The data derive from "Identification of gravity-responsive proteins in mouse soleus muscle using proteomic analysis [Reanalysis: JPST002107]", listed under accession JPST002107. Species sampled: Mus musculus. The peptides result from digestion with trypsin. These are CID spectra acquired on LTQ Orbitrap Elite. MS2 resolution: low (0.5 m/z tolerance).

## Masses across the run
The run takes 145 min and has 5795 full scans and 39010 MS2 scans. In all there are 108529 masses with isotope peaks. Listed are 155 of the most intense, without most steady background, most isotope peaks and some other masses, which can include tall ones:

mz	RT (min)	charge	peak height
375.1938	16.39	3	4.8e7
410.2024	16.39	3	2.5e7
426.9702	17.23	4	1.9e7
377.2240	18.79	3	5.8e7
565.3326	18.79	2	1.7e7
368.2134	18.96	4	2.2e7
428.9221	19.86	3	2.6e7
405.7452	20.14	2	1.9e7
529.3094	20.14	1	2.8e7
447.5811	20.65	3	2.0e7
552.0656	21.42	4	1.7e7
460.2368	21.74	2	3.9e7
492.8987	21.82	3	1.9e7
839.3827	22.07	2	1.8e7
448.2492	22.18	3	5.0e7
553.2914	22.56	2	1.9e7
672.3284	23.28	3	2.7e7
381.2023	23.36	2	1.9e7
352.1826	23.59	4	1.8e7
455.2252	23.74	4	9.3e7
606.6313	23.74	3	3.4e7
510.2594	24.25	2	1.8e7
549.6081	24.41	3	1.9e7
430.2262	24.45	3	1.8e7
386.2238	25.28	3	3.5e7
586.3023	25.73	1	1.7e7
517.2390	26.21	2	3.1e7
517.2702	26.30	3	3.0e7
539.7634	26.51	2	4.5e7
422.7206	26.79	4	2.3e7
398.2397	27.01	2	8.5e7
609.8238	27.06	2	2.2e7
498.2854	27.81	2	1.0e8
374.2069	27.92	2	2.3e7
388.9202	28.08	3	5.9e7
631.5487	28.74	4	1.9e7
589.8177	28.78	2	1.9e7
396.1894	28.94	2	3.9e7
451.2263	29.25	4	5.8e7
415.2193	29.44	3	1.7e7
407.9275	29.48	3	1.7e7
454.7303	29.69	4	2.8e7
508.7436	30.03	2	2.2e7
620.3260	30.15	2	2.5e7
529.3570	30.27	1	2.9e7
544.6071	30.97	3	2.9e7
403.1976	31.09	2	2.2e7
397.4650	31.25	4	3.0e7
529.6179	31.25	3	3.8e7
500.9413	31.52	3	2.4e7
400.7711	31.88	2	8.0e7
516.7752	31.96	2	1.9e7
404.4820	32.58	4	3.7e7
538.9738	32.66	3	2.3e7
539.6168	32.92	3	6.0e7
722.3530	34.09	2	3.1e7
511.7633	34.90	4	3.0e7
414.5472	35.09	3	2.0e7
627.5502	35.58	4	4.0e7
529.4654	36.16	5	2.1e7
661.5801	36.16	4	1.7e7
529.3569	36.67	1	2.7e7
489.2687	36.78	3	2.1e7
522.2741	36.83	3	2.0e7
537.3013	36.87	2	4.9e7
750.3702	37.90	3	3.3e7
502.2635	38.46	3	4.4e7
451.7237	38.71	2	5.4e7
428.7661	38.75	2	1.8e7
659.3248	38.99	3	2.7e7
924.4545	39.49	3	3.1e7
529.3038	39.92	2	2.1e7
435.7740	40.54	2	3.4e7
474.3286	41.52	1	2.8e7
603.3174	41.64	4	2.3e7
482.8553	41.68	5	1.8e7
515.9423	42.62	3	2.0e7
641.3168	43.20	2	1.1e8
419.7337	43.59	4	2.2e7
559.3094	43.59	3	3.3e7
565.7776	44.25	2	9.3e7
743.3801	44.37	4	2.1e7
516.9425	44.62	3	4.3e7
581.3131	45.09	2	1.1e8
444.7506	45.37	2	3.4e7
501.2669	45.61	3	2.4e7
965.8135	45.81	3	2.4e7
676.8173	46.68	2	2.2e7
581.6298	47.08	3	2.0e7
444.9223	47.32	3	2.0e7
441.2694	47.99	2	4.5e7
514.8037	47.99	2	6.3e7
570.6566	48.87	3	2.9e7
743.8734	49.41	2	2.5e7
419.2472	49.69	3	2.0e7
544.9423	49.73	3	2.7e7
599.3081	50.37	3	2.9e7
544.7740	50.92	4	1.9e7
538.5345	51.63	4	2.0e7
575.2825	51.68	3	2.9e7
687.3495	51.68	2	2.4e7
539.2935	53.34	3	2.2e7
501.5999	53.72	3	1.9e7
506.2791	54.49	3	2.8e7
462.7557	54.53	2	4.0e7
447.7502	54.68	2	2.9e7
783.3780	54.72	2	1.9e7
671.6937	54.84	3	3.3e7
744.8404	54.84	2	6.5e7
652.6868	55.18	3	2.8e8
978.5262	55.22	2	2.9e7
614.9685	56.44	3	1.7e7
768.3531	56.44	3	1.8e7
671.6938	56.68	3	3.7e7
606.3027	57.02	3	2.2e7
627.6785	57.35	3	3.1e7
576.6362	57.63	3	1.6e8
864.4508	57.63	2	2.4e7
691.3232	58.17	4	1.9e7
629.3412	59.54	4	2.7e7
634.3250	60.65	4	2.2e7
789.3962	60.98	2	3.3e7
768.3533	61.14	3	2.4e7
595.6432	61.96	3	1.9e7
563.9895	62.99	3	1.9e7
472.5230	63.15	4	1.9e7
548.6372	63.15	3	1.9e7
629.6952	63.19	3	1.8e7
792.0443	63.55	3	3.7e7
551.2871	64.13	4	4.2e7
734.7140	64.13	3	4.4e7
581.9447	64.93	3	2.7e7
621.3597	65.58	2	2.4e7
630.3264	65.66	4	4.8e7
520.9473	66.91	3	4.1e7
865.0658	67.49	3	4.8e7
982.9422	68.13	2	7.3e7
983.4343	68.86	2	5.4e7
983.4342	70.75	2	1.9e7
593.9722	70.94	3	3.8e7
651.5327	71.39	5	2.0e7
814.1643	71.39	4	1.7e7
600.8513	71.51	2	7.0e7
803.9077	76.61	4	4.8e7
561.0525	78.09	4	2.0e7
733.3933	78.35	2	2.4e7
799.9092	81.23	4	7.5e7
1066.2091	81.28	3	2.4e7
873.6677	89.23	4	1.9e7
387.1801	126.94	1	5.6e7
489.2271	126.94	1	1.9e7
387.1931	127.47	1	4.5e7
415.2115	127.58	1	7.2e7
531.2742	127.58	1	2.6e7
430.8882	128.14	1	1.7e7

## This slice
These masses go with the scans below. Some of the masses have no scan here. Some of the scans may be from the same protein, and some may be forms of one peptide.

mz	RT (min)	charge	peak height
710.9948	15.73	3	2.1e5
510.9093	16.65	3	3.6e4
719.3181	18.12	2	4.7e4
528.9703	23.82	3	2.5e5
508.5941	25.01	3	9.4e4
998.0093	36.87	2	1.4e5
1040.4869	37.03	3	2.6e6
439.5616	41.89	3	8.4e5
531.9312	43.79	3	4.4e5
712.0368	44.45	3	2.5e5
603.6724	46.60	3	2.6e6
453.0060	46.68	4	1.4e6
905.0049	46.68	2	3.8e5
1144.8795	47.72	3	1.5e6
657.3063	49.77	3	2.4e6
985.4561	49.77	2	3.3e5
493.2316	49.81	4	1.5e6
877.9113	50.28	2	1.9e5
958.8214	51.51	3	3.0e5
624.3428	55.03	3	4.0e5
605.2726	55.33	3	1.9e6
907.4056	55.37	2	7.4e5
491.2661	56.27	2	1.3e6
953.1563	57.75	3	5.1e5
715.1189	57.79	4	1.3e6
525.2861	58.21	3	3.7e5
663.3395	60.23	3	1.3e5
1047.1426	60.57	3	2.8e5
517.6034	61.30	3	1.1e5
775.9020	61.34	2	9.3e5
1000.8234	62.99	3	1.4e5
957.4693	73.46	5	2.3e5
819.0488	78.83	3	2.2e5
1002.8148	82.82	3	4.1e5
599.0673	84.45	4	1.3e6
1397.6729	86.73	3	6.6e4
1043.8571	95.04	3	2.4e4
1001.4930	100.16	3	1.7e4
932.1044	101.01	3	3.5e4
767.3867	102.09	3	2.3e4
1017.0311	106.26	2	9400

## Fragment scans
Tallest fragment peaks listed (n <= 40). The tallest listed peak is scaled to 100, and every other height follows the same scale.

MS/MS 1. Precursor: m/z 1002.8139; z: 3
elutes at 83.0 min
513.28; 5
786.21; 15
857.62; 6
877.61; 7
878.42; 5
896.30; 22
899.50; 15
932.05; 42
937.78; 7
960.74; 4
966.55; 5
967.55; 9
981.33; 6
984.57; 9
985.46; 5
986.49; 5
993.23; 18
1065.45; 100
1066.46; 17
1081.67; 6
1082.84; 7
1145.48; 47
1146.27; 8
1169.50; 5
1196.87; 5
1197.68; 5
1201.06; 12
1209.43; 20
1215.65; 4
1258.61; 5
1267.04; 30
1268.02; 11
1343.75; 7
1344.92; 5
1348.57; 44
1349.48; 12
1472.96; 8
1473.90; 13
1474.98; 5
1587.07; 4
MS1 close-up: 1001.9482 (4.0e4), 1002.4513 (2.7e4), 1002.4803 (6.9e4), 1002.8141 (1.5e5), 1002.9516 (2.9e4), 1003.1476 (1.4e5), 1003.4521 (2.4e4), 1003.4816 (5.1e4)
Plausible peptides:
- YFYDQC[Carbamidomethyl]PAVAGYGPIEQLPDYN[Deamidated]RIR (confidence 55%)
- YFYDQC[Carbamidomethyl]PAVAGYGPIEQ[Deamidated]LPDYNRIR (confidence 25%)
From: Cytochrome b-c1 complex subunit 1, mitochondrial (Uqcrc1, Q9CZ13)
What each peak is for the first candidate:
  1065.45 y(19)^2
  1145.48 y(20)^2
  1348.57 y(23)^2
  932.05 y(16)^2
  1267.04 y(22)^2
  896.30 y(15)^2
  1209.43 y(21)^2
  899.50 y(23)^3
  786.21 y(13)^2 or b(14)-H2O^2
  1201.06 y(21)-NH3^2 or y(21)-H2O^2

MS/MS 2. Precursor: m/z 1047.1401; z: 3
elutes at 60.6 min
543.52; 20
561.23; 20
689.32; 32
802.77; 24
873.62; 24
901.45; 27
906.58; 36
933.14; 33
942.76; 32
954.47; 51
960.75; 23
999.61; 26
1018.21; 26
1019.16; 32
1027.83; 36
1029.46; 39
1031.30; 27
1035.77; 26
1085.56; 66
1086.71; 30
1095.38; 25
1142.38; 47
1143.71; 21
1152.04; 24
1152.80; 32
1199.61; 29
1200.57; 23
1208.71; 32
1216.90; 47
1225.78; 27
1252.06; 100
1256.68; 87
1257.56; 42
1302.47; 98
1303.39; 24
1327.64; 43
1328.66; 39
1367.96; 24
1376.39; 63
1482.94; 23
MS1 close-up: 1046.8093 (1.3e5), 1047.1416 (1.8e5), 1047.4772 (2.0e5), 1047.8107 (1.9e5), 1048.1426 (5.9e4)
Plausible peptides:
- MEQFTAQ[Deamidated]NEEEKTGGMAGGGPDALQTDGLR (confidence 40%)
- MEQFTAQN[Deamidated]EEEKTGGMAGGGPDALQTDGLR (confidence 35%)
From: Synaptopodin-2 (Synpo2, Q91YE8), if the peptide is right
What each peak is for the first candidate:
  1252.06 y(25)^2
  1302.47 y(26)^2
  1256.68 y(13)
  1085.56 y(10)
  1376.39 y(27)^2
  1142.38 y(11)
  1216.90 y(24)^2
  1327.64 y(14)
  1257.56 y(13)+i
  1328.66 y(14)+i
  1027.83 b(20)^2
  942.76 b(17)^2
  689.32 y(6)
  1086.71 y(10)+i
  1199.61 y(12)
  901.45 y(19)^2
  1225.78 b(24)^2
  999.61 b(19)^2
  1095.38 y(22)^2
  1152.04 y(23)^2
  873.62 y(8)
  1200.57 y(12)+i
  960.75 y(28)^3
  1482.94 b(29)^2
  543.52 y(10)^2
  561.23 y(5)

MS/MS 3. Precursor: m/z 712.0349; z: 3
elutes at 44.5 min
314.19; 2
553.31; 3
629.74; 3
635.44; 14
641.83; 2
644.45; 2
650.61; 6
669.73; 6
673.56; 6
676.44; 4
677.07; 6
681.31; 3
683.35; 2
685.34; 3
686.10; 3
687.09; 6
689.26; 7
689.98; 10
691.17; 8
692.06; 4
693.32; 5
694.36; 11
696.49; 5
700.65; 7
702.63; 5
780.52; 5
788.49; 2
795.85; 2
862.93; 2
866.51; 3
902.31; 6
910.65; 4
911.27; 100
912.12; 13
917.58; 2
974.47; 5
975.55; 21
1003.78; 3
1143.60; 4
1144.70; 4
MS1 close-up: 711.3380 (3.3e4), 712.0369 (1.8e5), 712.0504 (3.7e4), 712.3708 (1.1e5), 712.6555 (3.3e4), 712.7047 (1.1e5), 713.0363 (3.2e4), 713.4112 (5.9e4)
Plausible peptides:
- KK[Carbamidomethyl]PLNIDYMGEDQLREK (confidence 20%)
- [Carbamidomethyl]-KKPLNIDYMGEDQLREK (confidence 15%)
- K[Carbamidomethyl]KPLNIDYMGEDQLREK (confidence 5%)
From: Troponin T, slow skeletal muscle (Tnnt1, O88346), if the peptide is right
What each peak is for the first candidate:
  911.27 y(15)^2
  974.47 y(8)
  1003.78 y(16)^2
  866.51 b(7)
  553.31 y(9)^2
  917.58 y(7)
  788.49 y(6)
  314.19 b(2)

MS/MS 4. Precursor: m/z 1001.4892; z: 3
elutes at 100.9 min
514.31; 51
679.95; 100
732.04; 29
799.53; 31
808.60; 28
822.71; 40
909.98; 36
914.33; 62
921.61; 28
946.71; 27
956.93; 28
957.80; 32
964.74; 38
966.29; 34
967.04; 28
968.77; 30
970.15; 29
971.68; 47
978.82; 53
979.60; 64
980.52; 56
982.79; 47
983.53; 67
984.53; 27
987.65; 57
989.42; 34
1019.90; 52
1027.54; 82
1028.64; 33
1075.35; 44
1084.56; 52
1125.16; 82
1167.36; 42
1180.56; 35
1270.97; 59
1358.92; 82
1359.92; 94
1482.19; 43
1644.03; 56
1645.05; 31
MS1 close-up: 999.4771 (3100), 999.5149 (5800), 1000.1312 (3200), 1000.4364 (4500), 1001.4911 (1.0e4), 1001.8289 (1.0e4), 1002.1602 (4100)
Plausible peptides: no confident match

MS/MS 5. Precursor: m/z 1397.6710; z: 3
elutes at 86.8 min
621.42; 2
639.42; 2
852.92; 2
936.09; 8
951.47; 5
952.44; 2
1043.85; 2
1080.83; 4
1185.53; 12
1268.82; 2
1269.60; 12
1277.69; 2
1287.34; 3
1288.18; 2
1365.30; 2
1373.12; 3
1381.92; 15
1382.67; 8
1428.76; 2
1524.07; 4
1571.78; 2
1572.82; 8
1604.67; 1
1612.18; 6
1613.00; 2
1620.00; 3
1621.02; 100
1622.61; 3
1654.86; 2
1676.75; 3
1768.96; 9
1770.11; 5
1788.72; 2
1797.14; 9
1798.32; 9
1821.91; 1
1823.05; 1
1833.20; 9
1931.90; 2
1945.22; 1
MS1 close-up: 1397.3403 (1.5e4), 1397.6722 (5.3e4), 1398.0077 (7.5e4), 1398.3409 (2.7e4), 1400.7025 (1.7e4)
Plausible peptides:
- GVSSPVAGPAQPPPWPQPAPWSQ[Deamidated]PAFYDSSEQIASRDER (confidence 65%)
- GVSSPVAGPAQPPPWPQPAPWSQPAFYDSSEQ[Deamidated]IASRDER (confidence 10%)
From: Synaptopodin-2 (Synpo2, Q91YE8), if the peptide is right
What each peak is for the first candidate:
  1621.02 y(28)^2
  1381.92 y(24)^2
  1185.53 y(20)^2
  1269.60 y(22)^2
  1768.96 y(31)^2
  1833.20 y(33)^2
  1797.14 y(32)^2
  936.09 y(16)^2
  951.47 b(11)
  1080.83 y(28)^3
  1524.07 y(26)^2
  952.44 b(11)+i
  1428.76 b(15)
  1277.69 y(11)
  1821.91 b(19)
  1823.05 b(19)+i

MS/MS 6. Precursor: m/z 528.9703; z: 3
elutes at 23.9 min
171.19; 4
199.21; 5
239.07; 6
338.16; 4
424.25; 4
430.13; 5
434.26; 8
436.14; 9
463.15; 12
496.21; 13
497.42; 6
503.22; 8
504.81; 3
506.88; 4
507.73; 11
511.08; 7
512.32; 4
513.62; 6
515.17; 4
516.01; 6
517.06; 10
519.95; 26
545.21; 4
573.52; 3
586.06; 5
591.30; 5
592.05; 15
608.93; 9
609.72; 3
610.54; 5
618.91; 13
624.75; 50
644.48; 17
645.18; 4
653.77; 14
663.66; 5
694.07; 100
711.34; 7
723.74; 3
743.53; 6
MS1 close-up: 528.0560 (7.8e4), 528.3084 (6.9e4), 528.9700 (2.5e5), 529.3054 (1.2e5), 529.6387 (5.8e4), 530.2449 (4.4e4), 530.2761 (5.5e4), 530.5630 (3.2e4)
Plausible peptides:
- VVVAADK[Carbamidomethyl]AKEQELK (confidence 30%)
- VVVAADKAK[Carbamidomethyl]EQELK (confidence 30%)
- VVVAADKAKE[Carbamidomethyl]QELK (confidence 10%)
From: Titin (Ttn, A2ASS6), if the peptide is right
What each peak is for the first candidate:
  694.07 y(12)^2
  644.48 y(11)^2
  496.21 y(13)^3
  463.15 y(12)^3
  517.06 y(4)
  608.93 y(10)^2
  743.53 y(13)^2
  516.01 y(8)^2
  199.21 b(2)
  171.19 a(2)
  573.52 y(9)^2

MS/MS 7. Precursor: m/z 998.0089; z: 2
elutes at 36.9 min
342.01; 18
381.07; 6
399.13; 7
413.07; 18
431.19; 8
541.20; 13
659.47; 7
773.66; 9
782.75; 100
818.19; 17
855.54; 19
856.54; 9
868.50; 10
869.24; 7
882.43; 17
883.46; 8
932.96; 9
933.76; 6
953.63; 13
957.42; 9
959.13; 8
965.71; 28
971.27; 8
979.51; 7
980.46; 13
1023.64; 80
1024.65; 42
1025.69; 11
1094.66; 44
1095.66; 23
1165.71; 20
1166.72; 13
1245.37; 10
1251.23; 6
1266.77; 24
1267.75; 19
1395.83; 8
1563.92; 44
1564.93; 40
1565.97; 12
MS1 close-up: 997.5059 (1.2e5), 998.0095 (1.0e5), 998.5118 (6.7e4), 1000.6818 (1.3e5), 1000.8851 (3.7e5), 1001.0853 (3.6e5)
Plausible peptides:
- [Carbamyl]-SETAPAETAAPAPVEKSPAK (confidence 80%)
From: Histone H1.5 (H1-5, P43276), if the peptide is right
What each peak is:
  782.75 y(16)^2
  1023.64 y(10)
  1094.66 y(11)
  1563.92 y(16)
  1024.65 y(10)+i
  1564.93 y(16)+i
  1266.77 y(13)
  1095.66 y(11)+i
  1165.71 y(12)
  855.54 y(8)
  1267.75 y(13)+i
  818.19 y(17)^2
  1166.72 y(12)+i
  868.50 y(18)^2
  932.96 y(19)^2
  856.54 y(8)+i
  773.66 y(16)-H2O^2
  1395.83 y(14)
  659.47 y(6)

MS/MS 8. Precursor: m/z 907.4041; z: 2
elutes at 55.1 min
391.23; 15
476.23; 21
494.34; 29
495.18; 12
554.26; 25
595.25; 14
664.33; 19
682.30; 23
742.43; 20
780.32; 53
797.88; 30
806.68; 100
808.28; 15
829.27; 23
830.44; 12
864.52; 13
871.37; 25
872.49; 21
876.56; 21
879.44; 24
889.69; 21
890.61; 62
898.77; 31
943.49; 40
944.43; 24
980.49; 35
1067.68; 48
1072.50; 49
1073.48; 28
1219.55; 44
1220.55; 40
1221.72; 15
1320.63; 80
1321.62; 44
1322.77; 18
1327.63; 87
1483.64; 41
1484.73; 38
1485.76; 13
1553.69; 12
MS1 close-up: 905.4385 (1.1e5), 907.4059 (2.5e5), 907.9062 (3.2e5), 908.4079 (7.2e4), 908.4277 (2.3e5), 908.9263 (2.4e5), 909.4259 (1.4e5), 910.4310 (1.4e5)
Plausible peptides:
- SDKYTFENFQYESR (confidence 99%)
From: Myozenin-2 (Myoz2, Q9JJW5)
What each peak is:
  806.68 y(12)^2
  1320.63 y(10)
  1072.50 y(8)
  1219.55 y(9)
  1321.62 y(10)+i
  1483.64 y(11)
  943.49 y(7)
  1220.55 y(9)+i
  1484.73 y(11)+i
  898.77 p-H2O^2
  494.34 b(4)
  1073.48 y(8)+i
  871.37 b(7)
  554.26 y(4)
  944.43 y(7)+i
  829.27 y(6)
  682.30 y(5)
  476.23 b(4)-H2O
  742.43 b(6)
  664.33 y(5)-H2O
  391.23 y(3)
  595.25 b(5)
  495.18 b(4)+i
  830.44 y(6)+i

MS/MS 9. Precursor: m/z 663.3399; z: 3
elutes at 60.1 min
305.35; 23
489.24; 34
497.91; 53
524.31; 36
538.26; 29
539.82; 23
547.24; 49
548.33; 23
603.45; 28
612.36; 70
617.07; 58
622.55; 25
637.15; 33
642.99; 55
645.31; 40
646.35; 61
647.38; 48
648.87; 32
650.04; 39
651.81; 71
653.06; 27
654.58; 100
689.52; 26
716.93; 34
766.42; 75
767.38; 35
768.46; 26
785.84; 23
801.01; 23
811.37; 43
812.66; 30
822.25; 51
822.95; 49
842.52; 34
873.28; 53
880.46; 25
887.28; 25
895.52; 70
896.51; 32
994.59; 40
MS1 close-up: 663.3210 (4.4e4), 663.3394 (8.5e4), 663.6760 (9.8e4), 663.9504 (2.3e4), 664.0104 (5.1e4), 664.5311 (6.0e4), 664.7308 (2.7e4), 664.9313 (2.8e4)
Plausible peptides:
- VNEHITSVNVESNFITGK (confidence 90%)
From: Leiomodin-2 (Lmod2, Q3UHZ5)
What each peak is:
  766.42 y(7)
  895.52 y(8)
  497.91 y(9)^2 or b(9)^2
  547.24 b(10)^2
  994.59 y(9) or b(9)
  767.38 y(7)+i
  842.52 b(15)^2
  896.51 y(8)+i
  538.26 b(10)-H2O^2
  689.52 y(13)-H2O^2
  880.46 b(8)
  785.84 b(14)^2
  305.35 y(3)

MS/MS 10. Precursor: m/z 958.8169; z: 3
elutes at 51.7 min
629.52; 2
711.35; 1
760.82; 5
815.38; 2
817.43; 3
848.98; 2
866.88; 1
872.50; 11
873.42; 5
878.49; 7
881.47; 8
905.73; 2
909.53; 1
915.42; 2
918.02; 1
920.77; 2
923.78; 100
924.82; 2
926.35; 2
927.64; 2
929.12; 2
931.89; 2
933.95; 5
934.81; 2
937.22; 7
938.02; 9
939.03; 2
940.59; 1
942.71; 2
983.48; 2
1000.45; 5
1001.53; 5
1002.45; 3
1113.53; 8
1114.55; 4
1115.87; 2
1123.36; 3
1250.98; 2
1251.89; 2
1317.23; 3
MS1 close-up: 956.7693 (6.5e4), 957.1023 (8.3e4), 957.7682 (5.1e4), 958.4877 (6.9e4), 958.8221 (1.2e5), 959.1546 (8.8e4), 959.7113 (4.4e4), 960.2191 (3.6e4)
Plausible peptides:
- AGIPKEEVKEVYM[Oxidation]GN[Deamidated]VIQGGEGQAPTR (confidence 55%)
- AGIP[Oxidation]KEEVKEVYMGN[Deamidated]VIQGGEGQAPTR (confidence 10%)
From: Acetyl-CoA acetyltransferase, mitochondrial (Acat1, Q8QZT1), if the peptide is right
What each peak is for the first candidate:
  872.50 y(9)
  938.02 b(17)^2
  1113.53 y(11)
  881.47 b(16)^2
  1000.45 y(10)
  873.42 y(9)+i
  1317.23 y(24)^2
  815.38 y(8)

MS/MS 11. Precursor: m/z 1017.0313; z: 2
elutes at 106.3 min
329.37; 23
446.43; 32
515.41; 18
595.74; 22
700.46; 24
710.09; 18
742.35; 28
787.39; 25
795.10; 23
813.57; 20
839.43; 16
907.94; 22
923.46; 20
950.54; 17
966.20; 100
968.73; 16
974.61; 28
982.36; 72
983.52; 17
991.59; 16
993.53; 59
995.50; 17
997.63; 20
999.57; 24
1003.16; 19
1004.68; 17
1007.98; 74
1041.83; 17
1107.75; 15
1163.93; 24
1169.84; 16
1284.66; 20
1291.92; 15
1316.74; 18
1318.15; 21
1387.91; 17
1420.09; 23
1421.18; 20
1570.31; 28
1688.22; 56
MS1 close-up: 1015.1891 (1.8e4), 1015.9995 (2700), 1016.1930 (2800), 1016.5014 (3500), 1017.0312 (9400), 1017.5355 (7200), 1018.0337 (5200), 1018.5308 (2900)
Plausible peptides:
- [Carbamidomethyl]-SGELAVQALDQFATVVEAK (confidence 70%)
From: Very long-chain specific acyl-CoA dehydrogenase, mitochondrial (Acadvl, P50544), if the peptide is right
What each peak is:
  1007.98 p-H2O^2
  446.43 y(4)
  974.61 y(9)-H2O
  742.35 b(7)
  700.46 y(7)-NH3
  1420.09 y(13)
  329.37 y(3)-H2O
  813.57 b(8)
  1421.18 y(13)+i
  515.41 b(5)
  1316.74 b(12)
  1387.91 b(13)
  1041.83 b(10)
  1169.84 b(11)
  1107.75 y(10)
  1291.92 y(12)

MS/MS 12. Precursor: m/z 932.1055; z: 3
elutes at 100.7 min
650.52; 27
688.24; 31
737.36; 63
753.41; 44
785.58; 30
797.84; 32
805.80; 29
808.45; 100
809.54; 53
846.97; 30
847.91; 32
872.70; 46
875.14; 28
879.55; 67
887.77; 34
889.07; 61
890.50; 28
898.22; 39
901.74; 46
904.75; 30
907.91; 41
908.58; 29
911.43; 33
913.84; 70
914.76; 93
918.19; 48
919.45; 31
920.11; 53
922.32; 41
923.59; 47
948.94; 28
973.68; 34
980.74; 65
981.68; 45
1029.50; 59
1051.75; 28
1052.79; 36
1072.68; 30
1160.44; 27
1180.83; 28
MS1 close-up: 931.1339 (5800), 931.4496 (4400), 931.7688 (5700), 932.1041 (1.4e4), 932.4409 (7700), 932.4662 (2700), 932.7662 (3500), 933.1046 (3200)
Plausible peptides:
- EKLC[Carbamidomethyl]YVALDFENEMATAASSSSLEK via the M+1 peak (confidence 90%)
From: Actin, alpha skeletal muscle (Acta1, P68134) (or a close relative)
What each peak is:
  808.45 y(8)
  879.55 y(9)
  980.74 y(10)
  737.36 y(7)
  889.07 y(24)^3
  809.54 y(8)+i
  981.68 y(10)+i
  907.91 b(15)^2
  1072.68 b(19)^2
  948.94 b(16)-H2O^2
  1051.75 y(11)
  650.52 y(6)

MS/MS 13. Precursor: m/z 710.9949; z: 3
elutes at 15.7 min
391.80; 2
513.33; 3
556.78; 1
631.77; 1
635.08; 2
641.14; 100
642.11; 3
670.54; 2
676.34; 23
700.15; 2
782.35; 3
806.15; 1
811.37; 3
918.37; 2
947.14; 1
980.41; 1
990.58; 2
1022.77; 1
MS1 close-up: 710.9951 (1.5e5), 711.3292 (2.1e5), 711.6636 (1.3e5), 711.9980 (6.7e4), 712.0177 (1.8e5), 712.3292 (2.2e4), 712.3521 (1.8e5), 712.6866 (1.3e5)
Plausible peptides: unidentified

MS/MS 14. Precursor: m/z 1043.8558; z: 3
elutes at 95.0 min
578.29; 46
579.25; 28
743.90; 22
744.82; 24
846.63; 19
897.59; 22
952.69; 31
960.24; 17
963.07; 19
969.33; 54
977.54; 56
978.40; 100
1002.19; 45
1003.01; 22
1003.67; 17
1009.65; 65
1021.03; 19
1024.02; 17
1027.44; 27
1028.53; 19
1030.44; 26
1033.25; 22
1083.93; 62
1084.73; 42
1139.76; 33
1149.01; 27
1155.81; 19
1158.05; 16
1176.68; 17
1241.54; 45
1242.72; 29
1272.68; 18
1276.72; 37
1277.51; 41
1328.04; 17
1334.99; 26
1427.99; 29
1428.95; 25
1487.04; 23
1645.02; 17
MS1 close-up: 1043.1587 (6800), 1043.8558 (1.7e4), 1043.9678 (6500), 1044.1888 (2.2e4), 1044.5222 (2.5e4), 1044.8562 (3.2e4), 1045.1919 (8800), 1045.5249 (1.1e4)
Plausible peptides:
- YLWDASVEPDPEKIPSFPPDLGFPERK (confidence 90%)
From: NADH dehydrogenase [ubiquinone] 1 beta subcomplex subunit 7 (Ndufb7, Q9CR61)
What each peak is:
  1083.93 y(19)^2
  977.54 y(17)^2
  578.29 b(4)
  1241.54 y(22)^2
  1276.72 y(23)^2
  1027.44 b(18)-H2O^2
  743.90 y(13)^2
  1155.81 y(10)
  846.63 y(7)
  1176.68 b(10)

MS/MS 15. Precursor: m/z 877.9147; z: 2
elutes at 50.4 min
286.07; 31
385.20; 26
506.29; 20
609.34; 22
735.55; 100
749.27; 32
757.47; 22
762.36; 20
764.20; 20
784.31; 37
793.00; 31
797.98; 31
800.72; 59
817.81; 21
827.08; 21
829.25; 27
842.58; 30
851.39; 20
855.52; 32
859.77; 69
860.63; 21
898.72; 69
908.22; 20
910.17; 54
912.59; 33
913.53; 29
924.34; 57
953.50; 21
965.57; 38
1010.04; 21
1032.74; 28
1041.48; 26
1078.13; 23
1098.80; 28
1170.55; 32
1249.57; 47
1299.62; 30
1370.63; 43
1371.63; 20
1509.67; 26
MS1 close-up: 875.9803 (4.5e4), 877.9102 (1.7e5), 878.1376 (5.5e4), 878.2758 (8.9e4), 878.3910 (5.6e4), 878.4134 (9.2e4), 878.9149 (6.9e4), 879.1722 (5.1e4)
Plausible peptides:
- [Carbamidomethyl]-IDVAEEEKYDMEVK (confidence 80%)
From: Troponin I, fast skeletal muscle (Tnni2, P13412), if the peptide is right
What each peak is:
  735.55 y(12)^2
  1249.57 b(10)
  1370.63 y(11)
  784.31 y(6)
  912.59 y(7)
  1170.55 y(9)
  286.07 b(2)
  793.00 y(13)^2
  1299.62 y(10)
  1509.67 b(12)
  1041.48 y(8)
  385.20 b(3)
  953.50 b(8)-H2O
  1371.63 y(11)+i
  506.29 y(4)

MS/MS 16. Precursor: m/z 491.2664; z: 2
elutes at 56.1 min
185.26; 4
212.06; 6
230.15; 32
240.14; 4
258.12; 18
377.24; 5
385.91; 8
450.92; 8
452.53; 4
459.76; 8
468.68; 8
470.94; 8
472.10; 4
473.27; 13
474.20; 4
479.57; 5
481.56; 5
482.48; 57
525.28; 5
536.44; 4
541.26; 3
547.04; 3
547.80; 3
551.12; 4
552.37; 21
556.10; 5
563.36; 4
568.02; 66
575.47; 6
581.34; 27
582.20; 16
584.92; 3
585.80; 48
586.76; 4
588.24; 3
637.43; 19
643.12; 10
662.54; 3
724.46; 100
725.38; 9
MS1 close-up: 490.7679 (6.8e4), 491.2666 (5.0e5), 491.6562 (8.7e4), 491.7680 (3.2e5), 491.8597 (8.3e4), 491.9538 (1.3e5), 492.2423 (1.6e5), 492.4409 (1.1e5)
Plausible peptides: unidentified

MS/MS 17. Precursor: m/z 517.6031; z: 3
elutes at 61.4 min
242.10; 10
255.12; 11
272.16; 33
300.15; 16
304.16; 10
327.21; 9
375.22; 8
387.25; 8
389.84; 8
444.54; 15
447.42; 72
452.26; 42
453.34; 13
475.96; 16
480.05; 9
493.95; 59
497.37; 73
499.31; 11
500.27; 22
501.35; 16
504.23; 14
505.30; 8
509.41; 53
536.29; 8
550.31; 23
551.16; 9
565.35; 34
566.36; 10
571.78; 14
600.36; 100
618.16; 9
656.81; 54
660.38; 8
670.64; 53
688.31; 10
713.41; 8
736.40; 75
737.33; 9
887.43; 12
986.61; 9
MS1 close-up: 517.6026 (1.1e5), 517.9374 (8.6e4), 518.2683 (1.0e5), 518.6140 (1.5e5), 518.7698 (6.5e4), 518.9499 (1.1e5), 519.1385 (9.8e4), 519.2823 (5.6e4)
Plausible peptides:
- [Gln->pyro-Glu]-QQKYEINVLYNR (confidence 99%)
From: Troponin T, slow skeletal muscle (Tnnt1, O88346)
What each peak is:
  493.95 b(8)^2
  656.81 y(10)^2
  452.26 y(3)
  565.35 y(4)
  550.31 b(9)^2
  444.54 b(7)^2
  453.34 y(3)+i
  887.43 b(7)
  566.36 y(4)+i
  986.61 b(8)
  389.84 y(6)^2
  387.25 b(6)^2
  660.38 b(5)

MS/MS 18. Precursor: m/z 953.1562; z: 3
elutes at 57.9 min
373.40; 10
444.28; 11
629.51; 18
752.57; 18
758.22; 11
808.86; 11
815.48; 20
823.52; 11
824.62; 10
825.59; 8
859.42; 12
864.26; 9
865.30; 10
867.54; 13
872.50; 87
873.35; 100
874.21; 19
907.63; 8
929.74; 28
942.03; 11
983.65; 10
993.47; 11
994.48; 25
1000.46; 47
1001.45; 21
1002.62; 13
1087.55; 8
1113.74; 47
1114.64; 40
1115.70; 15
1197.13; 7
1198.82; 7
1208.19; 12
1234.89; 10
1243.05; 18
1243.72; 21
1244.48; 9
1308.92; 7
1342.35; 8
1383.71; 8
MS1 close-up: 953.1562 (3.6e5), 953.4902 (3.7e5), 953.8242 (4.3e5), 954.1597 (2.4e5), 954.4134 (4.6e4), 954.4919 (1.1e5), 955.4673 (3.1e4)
Plausible peptides:
- AGIPKEEVKEVYMGNVIQGGEGQAPTR (confidence 99%)
From: Acetyl-CoA acetyltransferase, mitochondrial (Acat1, Q8QZT1)
What each peak is:
  873.35 b(16)^2
  872.50 y(9)
  1000.46 y(10)
  1113.74 y(11)
  1114.64 y(11)+i
  929.74 b(17)^2 or y(26)^3
  1001.45 y(10)+i
  815.48 y(8)
  629.51 y(6)
  1243.05 b(24)^2
  823.52 b(15)^2
  993.47 b(18)^2
  444.28 y(4)
  373.40 y(3)
  864.26 b(16)-H2O^2
  1342.35 b(26)^2
  1383.71 y(14)
  1198.82 b(23)-H2O^2
  1308.92 y(24)^2

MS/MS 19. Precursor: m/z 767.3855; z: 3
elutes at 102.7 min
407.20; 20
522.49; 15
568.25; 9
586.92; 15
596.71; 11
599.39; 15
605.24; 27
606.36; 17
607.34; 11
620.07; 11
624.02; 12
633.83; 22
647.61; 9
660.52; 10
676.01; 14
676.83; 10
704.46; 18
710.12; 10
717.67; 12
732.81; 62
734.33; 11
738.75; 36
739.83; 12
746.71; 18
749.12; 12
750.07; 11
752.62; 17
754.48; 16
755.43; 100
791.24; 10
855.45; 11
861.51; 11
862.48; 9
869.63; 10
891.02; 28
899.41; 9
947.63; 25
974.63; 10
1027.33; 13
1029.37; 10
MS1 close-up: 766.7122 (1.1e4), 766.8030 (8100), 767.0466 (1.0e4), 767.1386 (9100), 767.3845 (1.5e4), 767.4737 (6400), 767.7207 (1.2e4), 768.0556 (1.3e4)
Plausible peptides:
- [Carbamidomethyl]-SPWEQAIGSDPELLEALYPK (confidence 30%)
From: Myozenin-2 (Myoz2, Q9JJW5), if the peptide is right
What each peak is:
  891.02 b(16)^2
  947.63 b(17)^2
  407.20 y(3)
  586.92 y(10)^2
  855.45 b(15)^2
  734.33 b(13)^2
  791.24 b(14)^2

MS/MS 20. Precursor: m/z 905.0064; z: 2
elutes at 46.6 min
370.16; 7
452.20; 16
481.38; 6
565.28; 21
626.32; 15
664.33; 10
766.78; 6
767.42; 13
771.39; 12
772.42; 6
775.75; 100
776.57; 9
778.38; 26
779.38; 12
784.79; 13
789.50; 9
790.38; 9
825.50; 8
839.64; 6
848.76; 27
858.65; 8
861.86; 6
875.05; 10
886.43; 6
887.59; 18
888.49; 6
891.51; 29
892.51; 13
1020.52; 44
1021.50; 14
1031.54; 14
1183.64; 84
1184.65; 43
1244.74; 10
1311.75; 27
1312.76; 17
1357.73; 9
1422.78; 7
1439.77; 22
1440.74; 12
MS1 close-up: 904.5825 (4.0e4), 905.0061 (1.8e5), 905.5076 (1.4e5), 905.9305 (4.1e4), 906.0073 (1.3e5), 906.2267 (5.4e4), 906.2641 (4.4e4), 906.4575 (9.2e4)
Compared with scan 17, this peptide measures about 258.21 Da heavier. Recurring here: that scan's y(3) and y(4). Moved by the same mass: that scan's b(8) to 1244.74 (b(10) here).
Plausible peptides:
- LKQQKYEINVLYNR (confidence 99%)
From: Troponin T, slow skeletal muscle (Tnnt1, O88346)
What each peak is:
  1183.64 y(9)
  1020.52 y(8)
  1184.65 y(9)+i
  891.51 y(7)
  1311.75 y(10)
  848.76 y(13)^2
  778.38 y(6)
  1439.77 y(11)
  565.28 y(4)
  1312.76 y(10)+i
  452.20 y(3)
  626.32 b(5)
  1021.50 y(8)+i
  1031.54 b(8)
  892.51 y(7)+i
  771.39 b(6)-H2O
  779.38 y(6)+i
  1440.74 y(11)+i
  664.33 y(5)
  1244.74 b(10)
  1357.73 b(11)
  789.50 b(6)
  370.16 b(3)
  1422.78 y(11)-NH3
  481.38 b(4)-NH3
  839.64 y(13)-H2O^2

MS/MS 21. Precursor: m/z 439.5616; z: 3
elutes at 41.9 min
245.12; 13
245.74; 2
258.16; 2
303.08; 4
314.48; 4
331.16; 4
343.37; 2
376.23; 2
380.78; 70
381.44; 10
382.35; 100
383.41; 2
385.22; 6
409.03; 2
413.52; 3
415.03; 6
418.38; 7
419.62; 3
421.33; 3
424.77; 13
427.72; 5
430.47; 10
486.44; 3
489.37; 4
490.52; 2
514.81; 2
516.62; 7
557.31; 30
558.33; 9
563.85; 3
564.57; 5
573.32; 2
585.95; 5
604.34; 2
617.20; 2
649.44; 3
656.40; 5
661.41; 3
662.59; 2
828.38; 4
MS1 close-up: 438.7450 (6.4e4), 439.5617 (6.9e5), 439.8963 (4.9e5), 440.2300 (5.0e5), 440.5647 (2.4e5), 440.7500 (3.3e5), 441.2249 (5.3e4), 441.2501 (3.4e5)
Plausible peptides:
- [Carbamidomethyl]-DLRDVGDWRK (confidence 55%)
- DLRD[Carbamidomethyl]VGDWRK (confidence 10%)
- D[Carbamidomethyl]LRDVGDWRK (confidence 5%)
From: Troponin I, fast skeletal muscle (Tnni2, P13412), if the peptide is right
What each peak is for the first candidate:
  382.35 y(9)^3
  380.78 y(6)^2
  557.31 b(4)
  245.12 y(3)^2
  558.33 b(4)+i
  585.95 b(9)^2
  656.40 b(5)
  489.37 y(3)
  828.38 b(7)
  661.41 y(5)
  258.16 a(2)
  604.34 y(4)

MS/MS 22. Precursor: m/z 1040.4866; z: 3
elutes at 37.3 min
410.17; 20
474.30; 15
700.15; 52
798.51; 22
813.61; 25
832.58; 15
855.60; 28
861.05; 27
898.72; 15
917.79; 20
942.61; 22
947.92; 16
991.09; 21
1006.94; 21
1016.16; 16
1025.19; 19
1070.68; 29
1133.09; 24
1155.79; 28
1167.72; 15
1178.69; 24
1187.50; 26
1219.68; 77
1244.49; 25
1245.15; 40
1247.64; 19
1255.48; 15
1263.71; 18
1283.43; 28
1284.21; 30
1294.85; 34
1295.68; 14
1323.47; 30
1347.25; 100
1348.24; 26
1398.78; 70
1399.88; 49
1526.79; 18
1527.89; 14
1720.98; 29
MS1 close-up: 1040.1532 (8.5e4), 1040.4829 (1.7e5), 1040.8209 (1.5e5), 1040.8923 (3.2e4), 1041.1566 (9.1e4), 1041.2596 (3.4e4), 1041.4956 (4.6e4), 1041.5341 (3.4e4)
Plausible peptides: no peptide assigned

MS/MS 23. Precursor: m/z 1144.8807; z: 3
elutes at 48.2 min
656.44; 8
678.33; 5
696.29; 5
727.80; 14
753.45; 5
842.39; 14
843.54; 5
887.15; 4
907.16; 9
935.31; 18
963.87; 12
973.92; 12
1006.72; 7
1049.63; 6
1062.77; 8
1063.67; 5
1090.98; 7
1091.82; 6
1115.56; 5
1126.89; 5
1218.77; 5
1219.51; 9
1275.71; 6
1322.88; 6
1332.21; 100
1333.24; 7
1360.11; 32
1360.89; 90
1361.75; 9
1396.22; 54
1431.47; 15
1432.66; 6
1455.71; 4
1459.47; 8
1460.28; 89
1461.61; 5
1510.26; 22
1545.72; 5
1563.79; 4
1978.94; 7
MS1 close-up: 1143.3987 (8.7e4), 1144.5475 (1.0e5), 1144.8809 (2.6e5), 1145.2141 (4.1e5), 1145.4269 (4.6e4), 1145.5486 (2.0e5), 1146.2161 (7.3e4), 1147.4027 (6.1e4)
Plausible peptides: no reliable match

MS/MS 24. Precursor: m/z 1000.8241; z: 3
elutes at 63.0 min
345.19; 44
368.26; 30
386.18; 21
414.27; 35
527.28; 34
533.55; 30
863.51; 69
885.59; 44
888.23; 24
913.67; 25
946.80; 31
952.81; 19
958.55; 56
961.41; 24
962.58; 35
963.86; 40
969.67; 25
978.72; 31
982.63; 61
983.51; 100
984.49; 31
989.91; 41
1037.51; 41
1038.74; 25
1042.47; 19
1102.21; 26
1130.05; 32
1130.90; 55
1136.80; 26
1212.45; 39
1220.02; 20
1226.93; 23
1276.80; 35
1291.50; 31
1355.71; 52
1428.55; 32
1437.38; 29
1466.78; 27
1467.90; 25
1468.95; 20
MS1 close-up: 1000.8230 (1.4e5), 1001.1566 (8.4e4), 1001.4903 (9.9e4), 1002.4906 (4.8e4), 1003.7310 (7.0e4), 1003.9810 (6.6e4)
Plausible peptides:
- KYESAYGTQFTPC[Carbamidomethyl]QLLLDHANNSSKK (confidence 90%)
From: Trifunctional enzyme subunit alpha, mitochondrial (Hadha, Q8BMS1)
What each peak is:
  958.55 y(25)^3
  885.59 y(8)
  1276.80 b(22)^2
  1130.05 y(20)^2
  913.67 y(16)^2
  888.23 b(15)^2
  1226.93 y(11)
  1220.02 b(21)^2
  1042.47 y(18)-NH3^2 or y(18)-H2O^2

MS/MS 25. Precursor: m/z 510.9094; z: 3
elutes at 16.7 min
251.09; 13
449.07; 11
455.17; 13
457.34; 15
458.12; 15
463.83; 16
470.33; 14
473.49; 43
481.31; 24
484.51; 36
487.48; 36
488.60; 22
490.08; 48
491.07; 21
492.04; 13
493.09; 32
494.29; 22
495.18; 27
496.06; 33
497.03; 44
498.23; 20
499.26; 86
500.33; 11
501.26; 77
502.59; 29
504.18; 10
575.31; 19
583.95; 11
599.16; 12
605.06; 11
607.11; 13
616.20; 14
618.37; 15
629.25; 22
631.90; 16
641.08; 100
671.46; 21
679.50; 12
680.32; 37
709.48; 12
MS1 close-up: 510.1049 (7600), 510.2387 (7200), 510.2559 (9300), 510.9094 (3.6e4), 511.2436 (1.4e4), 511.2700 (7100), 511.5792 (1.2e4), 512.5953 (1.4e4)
Plausible peptides:
- IHMGNC[Carbamidomethyl]AENTAK[Carbamidomethyl]K (confidence 65%)
- IHMGNC[Carbamidomethyl]AENTAKK[Carbamidomethyl] (confidence 5%)
From: Acetyl-CoA acetyltransferase, mitochondrial (Acat1, Q8QZT1), if the peptide is right
What each peak is for the first candidate:
  641.08 y(11)^2
  490.08 y(8)^2
  473.49 y(12)^3
  575.31 y(10)^2
  618.37 y(5)
  457.34 b(8)^2
  251.09 b(2)
  709.48 y(12)^2
  504.18 y(4)

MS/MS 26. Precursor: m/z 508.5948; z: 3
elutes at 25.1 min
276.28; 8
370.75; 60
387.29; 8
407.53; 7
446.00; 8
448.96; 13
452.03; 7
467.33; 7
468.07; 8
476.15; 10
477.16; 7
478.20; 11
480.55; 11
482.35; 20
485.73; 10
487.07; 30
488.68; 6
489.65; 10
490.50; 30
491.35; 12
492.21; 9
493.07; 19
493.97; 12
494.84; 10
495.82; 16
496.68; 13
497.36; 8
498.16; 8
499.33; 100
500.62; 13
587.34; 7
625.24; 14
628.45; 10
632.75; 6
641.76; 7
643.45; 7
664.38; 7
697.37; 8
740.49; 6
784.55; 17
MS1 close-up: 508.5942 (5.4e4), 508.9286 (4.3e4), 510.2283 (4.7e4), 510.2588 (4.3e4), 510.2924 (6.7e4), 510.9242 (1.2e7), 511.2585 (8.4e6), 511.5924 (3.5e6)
Plausible peptides:
- RITQETMMKETR (confidence 95%)
From: a variant or close relative of Titin (Ttn, A2ASS6)
What each peak is:
  499.33 b(4)
  482.35 b(4)-NH3
  625.24 b(10)^2
  448.96 y(7)^2
  628.45 b(5)
  276.28 y(2)
  387.29 y(3)-H2O
  664.38 y(5)

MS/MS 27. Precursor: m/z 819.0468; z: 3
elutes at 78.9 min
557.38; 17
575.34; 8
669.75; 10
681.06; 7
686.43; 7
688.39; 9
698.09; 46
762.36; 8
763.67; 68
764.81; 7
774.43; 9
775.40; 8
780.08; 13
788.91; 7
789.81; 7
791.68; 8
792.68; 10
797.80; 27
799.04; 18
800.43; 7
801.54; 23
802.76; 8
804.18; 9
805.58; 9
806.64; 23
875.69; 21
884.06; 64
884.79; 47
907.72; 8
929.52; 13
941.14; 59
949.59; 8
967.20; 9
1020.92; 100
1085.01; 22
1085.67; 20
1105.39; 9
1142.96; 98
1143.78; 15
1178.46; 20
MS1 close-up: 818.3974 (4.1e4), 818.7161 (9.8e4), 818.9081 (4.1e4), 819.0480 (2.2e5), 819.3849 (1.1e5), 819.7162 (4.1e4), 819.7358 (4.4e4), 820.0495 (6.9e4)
Plausible peptides:
- VADEC[Carbamidomethyl]IQ[Deamidated]IMGGMGFMKEPGVER (confidence 55%)
- VADEC[Carbamidomethyl]IQIMGGMGFMKEPGVER via the M+1 peak (confidence 25%)
From: Very long-chain specific acyl-CoA dehydrogenase, mitochondrial (Acadvl, P50544), if the peptide is right
What each peak is for the first candidate:
  1020.92 y(18)^2
  1142.96 y(20)^2
  763.67 y(14)^2
  941.14 y(17)^2
  884.79 y(16)^2
  698.09 y(13)^2
  1085.67 y(19)^2
  1178.46 y(21)^2
  557.38 y(5)
  669.75 y(12)^2
  688.39 b(6)
  762.36 y(20)^3
  686.43 y(6)
  681.06 y(18)^3
  800.43 b(7)-NH3

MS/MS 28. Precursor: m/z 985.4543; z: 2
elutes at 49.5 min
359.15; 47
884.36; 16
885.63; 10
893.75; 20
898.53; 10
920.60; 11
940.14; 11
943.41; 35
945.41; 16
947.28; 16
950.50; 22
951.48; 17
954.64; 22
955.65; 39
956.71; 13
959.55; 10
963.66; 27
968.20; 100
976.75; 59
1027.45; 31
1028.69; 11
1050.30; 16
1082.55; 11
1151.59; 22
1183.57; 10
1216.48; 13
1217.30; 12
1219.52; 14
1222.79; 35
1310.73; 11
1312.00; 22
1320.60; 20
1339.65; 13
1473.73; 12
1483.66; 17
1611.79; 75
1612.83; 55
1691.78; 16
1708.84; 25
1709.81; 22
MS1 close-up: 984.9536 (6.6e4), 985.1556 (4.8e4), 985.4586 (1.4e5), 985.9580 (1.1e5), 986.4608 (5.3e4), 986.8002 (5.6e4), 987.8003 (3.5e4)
Against scan 8, the neutral mass is about 156.10 Da heavier. Shared peaks include scan 8's y(7), y(9), y(10) and y(11). Shifted by that mass: that scan's b(7) to 1027.45 (b(8) here).
Plausible peptides:
- RSDKYTFENFQYESR (confidence 99%)
From: Myozenin-2 (Myoz2, Q9JJW5)
What each peak is:
  1611.79 y(12)
  976.75 p-H2O^2
  1612.83 y(12)+i
  359.15 b(3)
  943.41 y(7)
  1027.45 b(8)
  1708.84 b(13)
  1709.81 b(13)+i
  1320.60 y(10)
  1483.66 y(11)
  1691.78 b(13)-NH3
  1219.52 y(9)
  898.53 b(7) or b(14)^2

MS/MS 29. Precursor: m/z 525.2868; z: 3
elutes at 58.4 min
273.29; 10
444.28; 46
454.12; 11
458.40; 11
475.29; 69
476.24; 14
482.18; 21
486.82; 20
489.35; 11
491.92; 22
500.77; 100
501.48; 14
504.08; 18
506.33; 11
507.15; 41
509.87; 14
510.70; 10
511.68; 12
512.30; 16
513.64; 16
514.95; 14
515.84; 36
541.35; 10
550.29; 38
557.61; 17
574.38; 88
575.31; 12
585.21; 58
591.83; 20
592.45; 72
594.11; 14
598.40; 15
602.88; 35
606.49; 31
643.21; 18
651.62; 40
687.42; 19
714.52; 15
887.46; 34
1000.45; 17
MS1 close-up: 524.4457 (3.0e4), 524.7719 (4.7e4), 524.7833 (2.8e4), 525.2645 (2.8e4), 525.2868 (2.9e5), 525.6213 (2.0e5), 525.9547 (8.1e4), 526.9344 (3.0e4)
Plausible peptides:
- GELPLDYVLSPKDK (confidence 90%)
From: SMC5-SMC6 complex localization factor protein 1 (Slf1, Q8R3P9)
What each peak is:
  500.77 b(9)^2
  574.38 y(5)
  475.29 y(8)^2
  444.28 b(8)^2
  887.46 b(8)
  491.92 b(9)-H2O^2
  687.42 y(6)
  1000.45 b(9)
  714.52 b(13)^2
  575.31 y(5)+i
  506.33 y(13)^3

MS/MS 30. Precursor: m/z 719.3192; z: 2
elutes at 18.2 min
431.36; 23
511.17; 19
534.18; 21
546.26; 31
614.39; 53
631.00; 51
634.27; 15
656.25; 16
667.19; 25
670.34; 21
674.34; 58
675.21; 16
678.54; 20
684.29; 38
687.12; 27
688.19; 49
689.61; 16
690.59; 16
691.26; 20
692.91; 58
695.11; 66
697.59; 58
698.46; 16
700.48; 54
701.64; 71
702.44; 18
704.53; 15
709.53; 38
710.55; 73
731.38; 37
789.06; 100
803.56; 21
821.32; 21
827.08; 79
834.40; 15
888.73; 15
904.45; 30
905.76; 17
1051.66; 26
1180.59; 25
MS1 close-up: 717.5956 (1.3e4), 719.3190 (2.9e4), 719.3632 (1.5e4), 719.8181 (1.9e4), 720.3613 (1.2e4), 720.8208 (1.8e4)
Plausible peptides:
- [Carbamidomethyl]-LSEM[Oxidation]TEQDQQR (confidence 85%)
From: Creatine kinase S-type, mitochondrial (Ckmt2, Q6P8J7)
What each peak is:
  710.55 p-H2O^2
  674.34 y(5)
  546.26 y(4)
  904.45 y(7)
  1051.66 y(8)
  1180.59 y(9)
  431.36 y(3)
  534.18 b(4)
  803.56 y(6)
  675.21 y(5)+i
  634.27 y(10)^2

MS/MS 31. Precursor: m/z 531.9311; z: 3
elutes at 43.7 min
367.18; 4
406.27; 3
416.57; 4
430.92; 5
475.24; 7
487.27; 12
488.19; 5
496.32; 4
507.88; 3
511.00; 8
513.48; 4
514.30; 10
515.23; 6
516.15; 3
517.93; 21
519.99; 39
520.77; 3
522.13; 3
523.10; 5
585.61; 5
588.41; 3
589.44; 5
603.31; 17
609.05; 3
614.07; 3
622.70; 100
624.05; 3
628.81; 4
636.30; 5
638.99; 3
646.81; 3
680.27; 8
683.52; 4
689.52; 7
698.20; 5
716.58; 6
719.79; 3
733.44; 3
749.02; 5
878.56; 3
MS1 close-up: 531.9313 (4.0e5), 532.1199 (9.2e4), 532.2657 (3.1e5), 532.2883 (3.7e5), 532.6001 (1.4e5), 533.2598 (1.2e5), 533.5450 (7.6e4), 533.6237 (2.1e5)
Plausible peptides:
- EPMTVSSDQMAKLR via the M+1 peak (confidence 65%)
- VVESM[Oxidation]QSTLDAEIR (confidence 15%)
From: Carbonic anhydrase 3 (Ca3, P16015), if the peptide is right
What each peak is for the first candidate:
  517.93 y(9)^2
  487.27 y(4)

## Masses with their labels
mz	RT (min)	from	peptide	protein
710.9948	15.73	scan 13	unlabelled	-
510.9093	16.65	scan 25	IHMGNC[Carbamidomethyl]AENTAK[Carbamidomethyl]K (uncertain)	Acat1, if the peptide is right
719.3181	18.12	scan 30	[Carbamidomethyl]-LSEM[Oxidation]TEQDQQR	Ckmt2
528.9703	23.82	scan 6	VVVAADK[Carbamidomethyl]AKEQELK (only a guess)	Ttn, if the peptide is right
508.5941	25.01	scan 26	RITQETMMKETR	a variant or close relative of Ttn
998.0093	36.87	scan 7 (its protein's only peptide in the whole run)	[Carbamyl]-SETAPAETAAPAPVEKSPAK (uncertain)	H1-5, if the peptide is right (rests on one peptide)
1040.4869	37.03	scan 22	unlabelled	-
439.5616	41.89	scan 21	[Carbamidomethyl]-DLRDVGDWRK (uncertain)	Tnni2, if the peptide is right
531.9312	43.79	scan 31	EPMTVSSDQMAKLR via the M+1 peak (uncertain)	Ca3, if the peptide is right
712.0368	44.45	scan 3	KK[Carbamidomethyl]PLNIDYMGEDQLREK (only a guess)	Tnnt1, if the peptide is right
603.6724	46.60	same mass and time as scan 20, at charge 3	LKQQKYEINVLYNR	Tnnt1
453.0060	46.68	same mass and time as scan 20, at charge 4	LKQQKYEINVLYNR	Tnnt1
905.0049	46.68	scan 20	LKQQKYEINVLYNR	Tnnt1
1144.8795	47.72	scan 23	unlabelled	-
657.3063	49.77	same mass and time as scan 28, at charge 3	RSDKYTFENFQYESR	Myoz2
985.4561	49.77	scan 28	RSDKYTFENFQYESR	Myoz2
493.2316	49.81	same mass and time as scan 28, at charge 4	RSDKYTFENFQYESR	Myoz2
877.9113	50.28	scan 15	[Carbamidomethyl]-IDVAEEEKYDMEVK (uncertain)	Tnni2, if the peptide is right
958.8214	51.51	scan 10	AGIPKEEVKEVYM[Oxidation]GN[Deamidated]VIQGGEGQAPTR (uncertain)	Acat1, if the peptide is right
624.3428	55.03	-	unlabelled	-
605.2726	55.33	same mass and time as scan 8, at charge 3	SDKYTFENFQYESR	Myoz2
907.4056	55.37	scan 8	SDKYTFENFQYESR	Myoz2
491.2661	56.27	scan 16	unlabelled	-
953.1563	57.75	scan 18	AGIPKEEVKEVYMGNVIQGGEGQAPTR	Acat1
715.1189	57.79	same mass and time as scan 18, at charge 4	AGIPKEEVKEVYMGNVIQGGEGQAPTR	Acat1
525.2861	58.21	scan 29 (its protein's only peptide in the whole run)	GELPLDYVLSPKDK	Slf1 (rests on one peptide)
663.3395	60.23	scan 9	VNEHITSVNVESNFITGK	Lmod2
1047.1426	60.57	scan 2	MEQFTAQ[Deamidated]NEEEKTGGMAGGGPDALQTDGLR (only a guess)	Synpo2, if the peptide is right
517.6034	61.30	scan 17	[Gln->pyro-Glu]-QQKYEINVLYNR	Tnnt1
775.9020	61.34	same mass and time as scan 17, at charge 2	[Gln->pyro-Glu]-QQKYEINVLYNR	Tnnt1
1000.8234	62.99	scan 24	KYESAYGTQFTPC[Carbamidomethyl]QLLLDHANNSSKK	Hadha
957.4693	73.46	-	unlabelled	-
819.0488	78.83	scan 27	VADEC[Carbamidomethyl]IQ[Deamidated]IMGGMGFMKEPGVER (uncertain)	Acadvl, if the peptide is right
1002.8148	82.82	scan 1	YFYDQC[Carbamidomethyl]PAVAGYGPIEQLPDYN[Deamidated]RIR (site uncertain)	Uqcrc1
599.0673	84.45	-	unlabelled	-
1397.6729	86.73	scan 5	GVSSPVAGPAQPPPWPQPAPWSQ[Deamidated]PAFYDSSEQIASRDER (uncertain)	Synpo2, if the peptide is right
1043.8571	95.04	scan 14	YLWDASVEPDPEKIPSFPPDLGFPERK	Ndufb7
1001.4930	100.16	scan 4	unlabelled	-
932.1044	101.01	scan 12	EKLC[Carbamidomethyl]YVALDFENEMATAASSSSLEK via the M+1 peak	Acta1 (or a close relative)
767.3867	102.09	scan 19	[Carbamidomethyl]-SPWEQAIGSDPELLEALYPK (only a guess)	Myoz2, if the peptide is right
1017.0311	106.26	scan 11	[Carbamidomethyl]-SGELAVQALDQFATVVEAK (uncertain)	Acadvl, if the peptide is right

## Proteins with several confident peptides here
- Scans 8 and 28: 2 peptides of Myozenin-2 (Myoz2, Q9JJW5). These scans cover residues 64-78 of its 264 residues. Scan 19 may belong here too.
- Scans 17 and 20: 2 peptides of Troponin T, slow skeletal muscle (Tnnt1, O88346). These scans cover residues 228-241 of its 262 residues. Scan 3 may belong here too.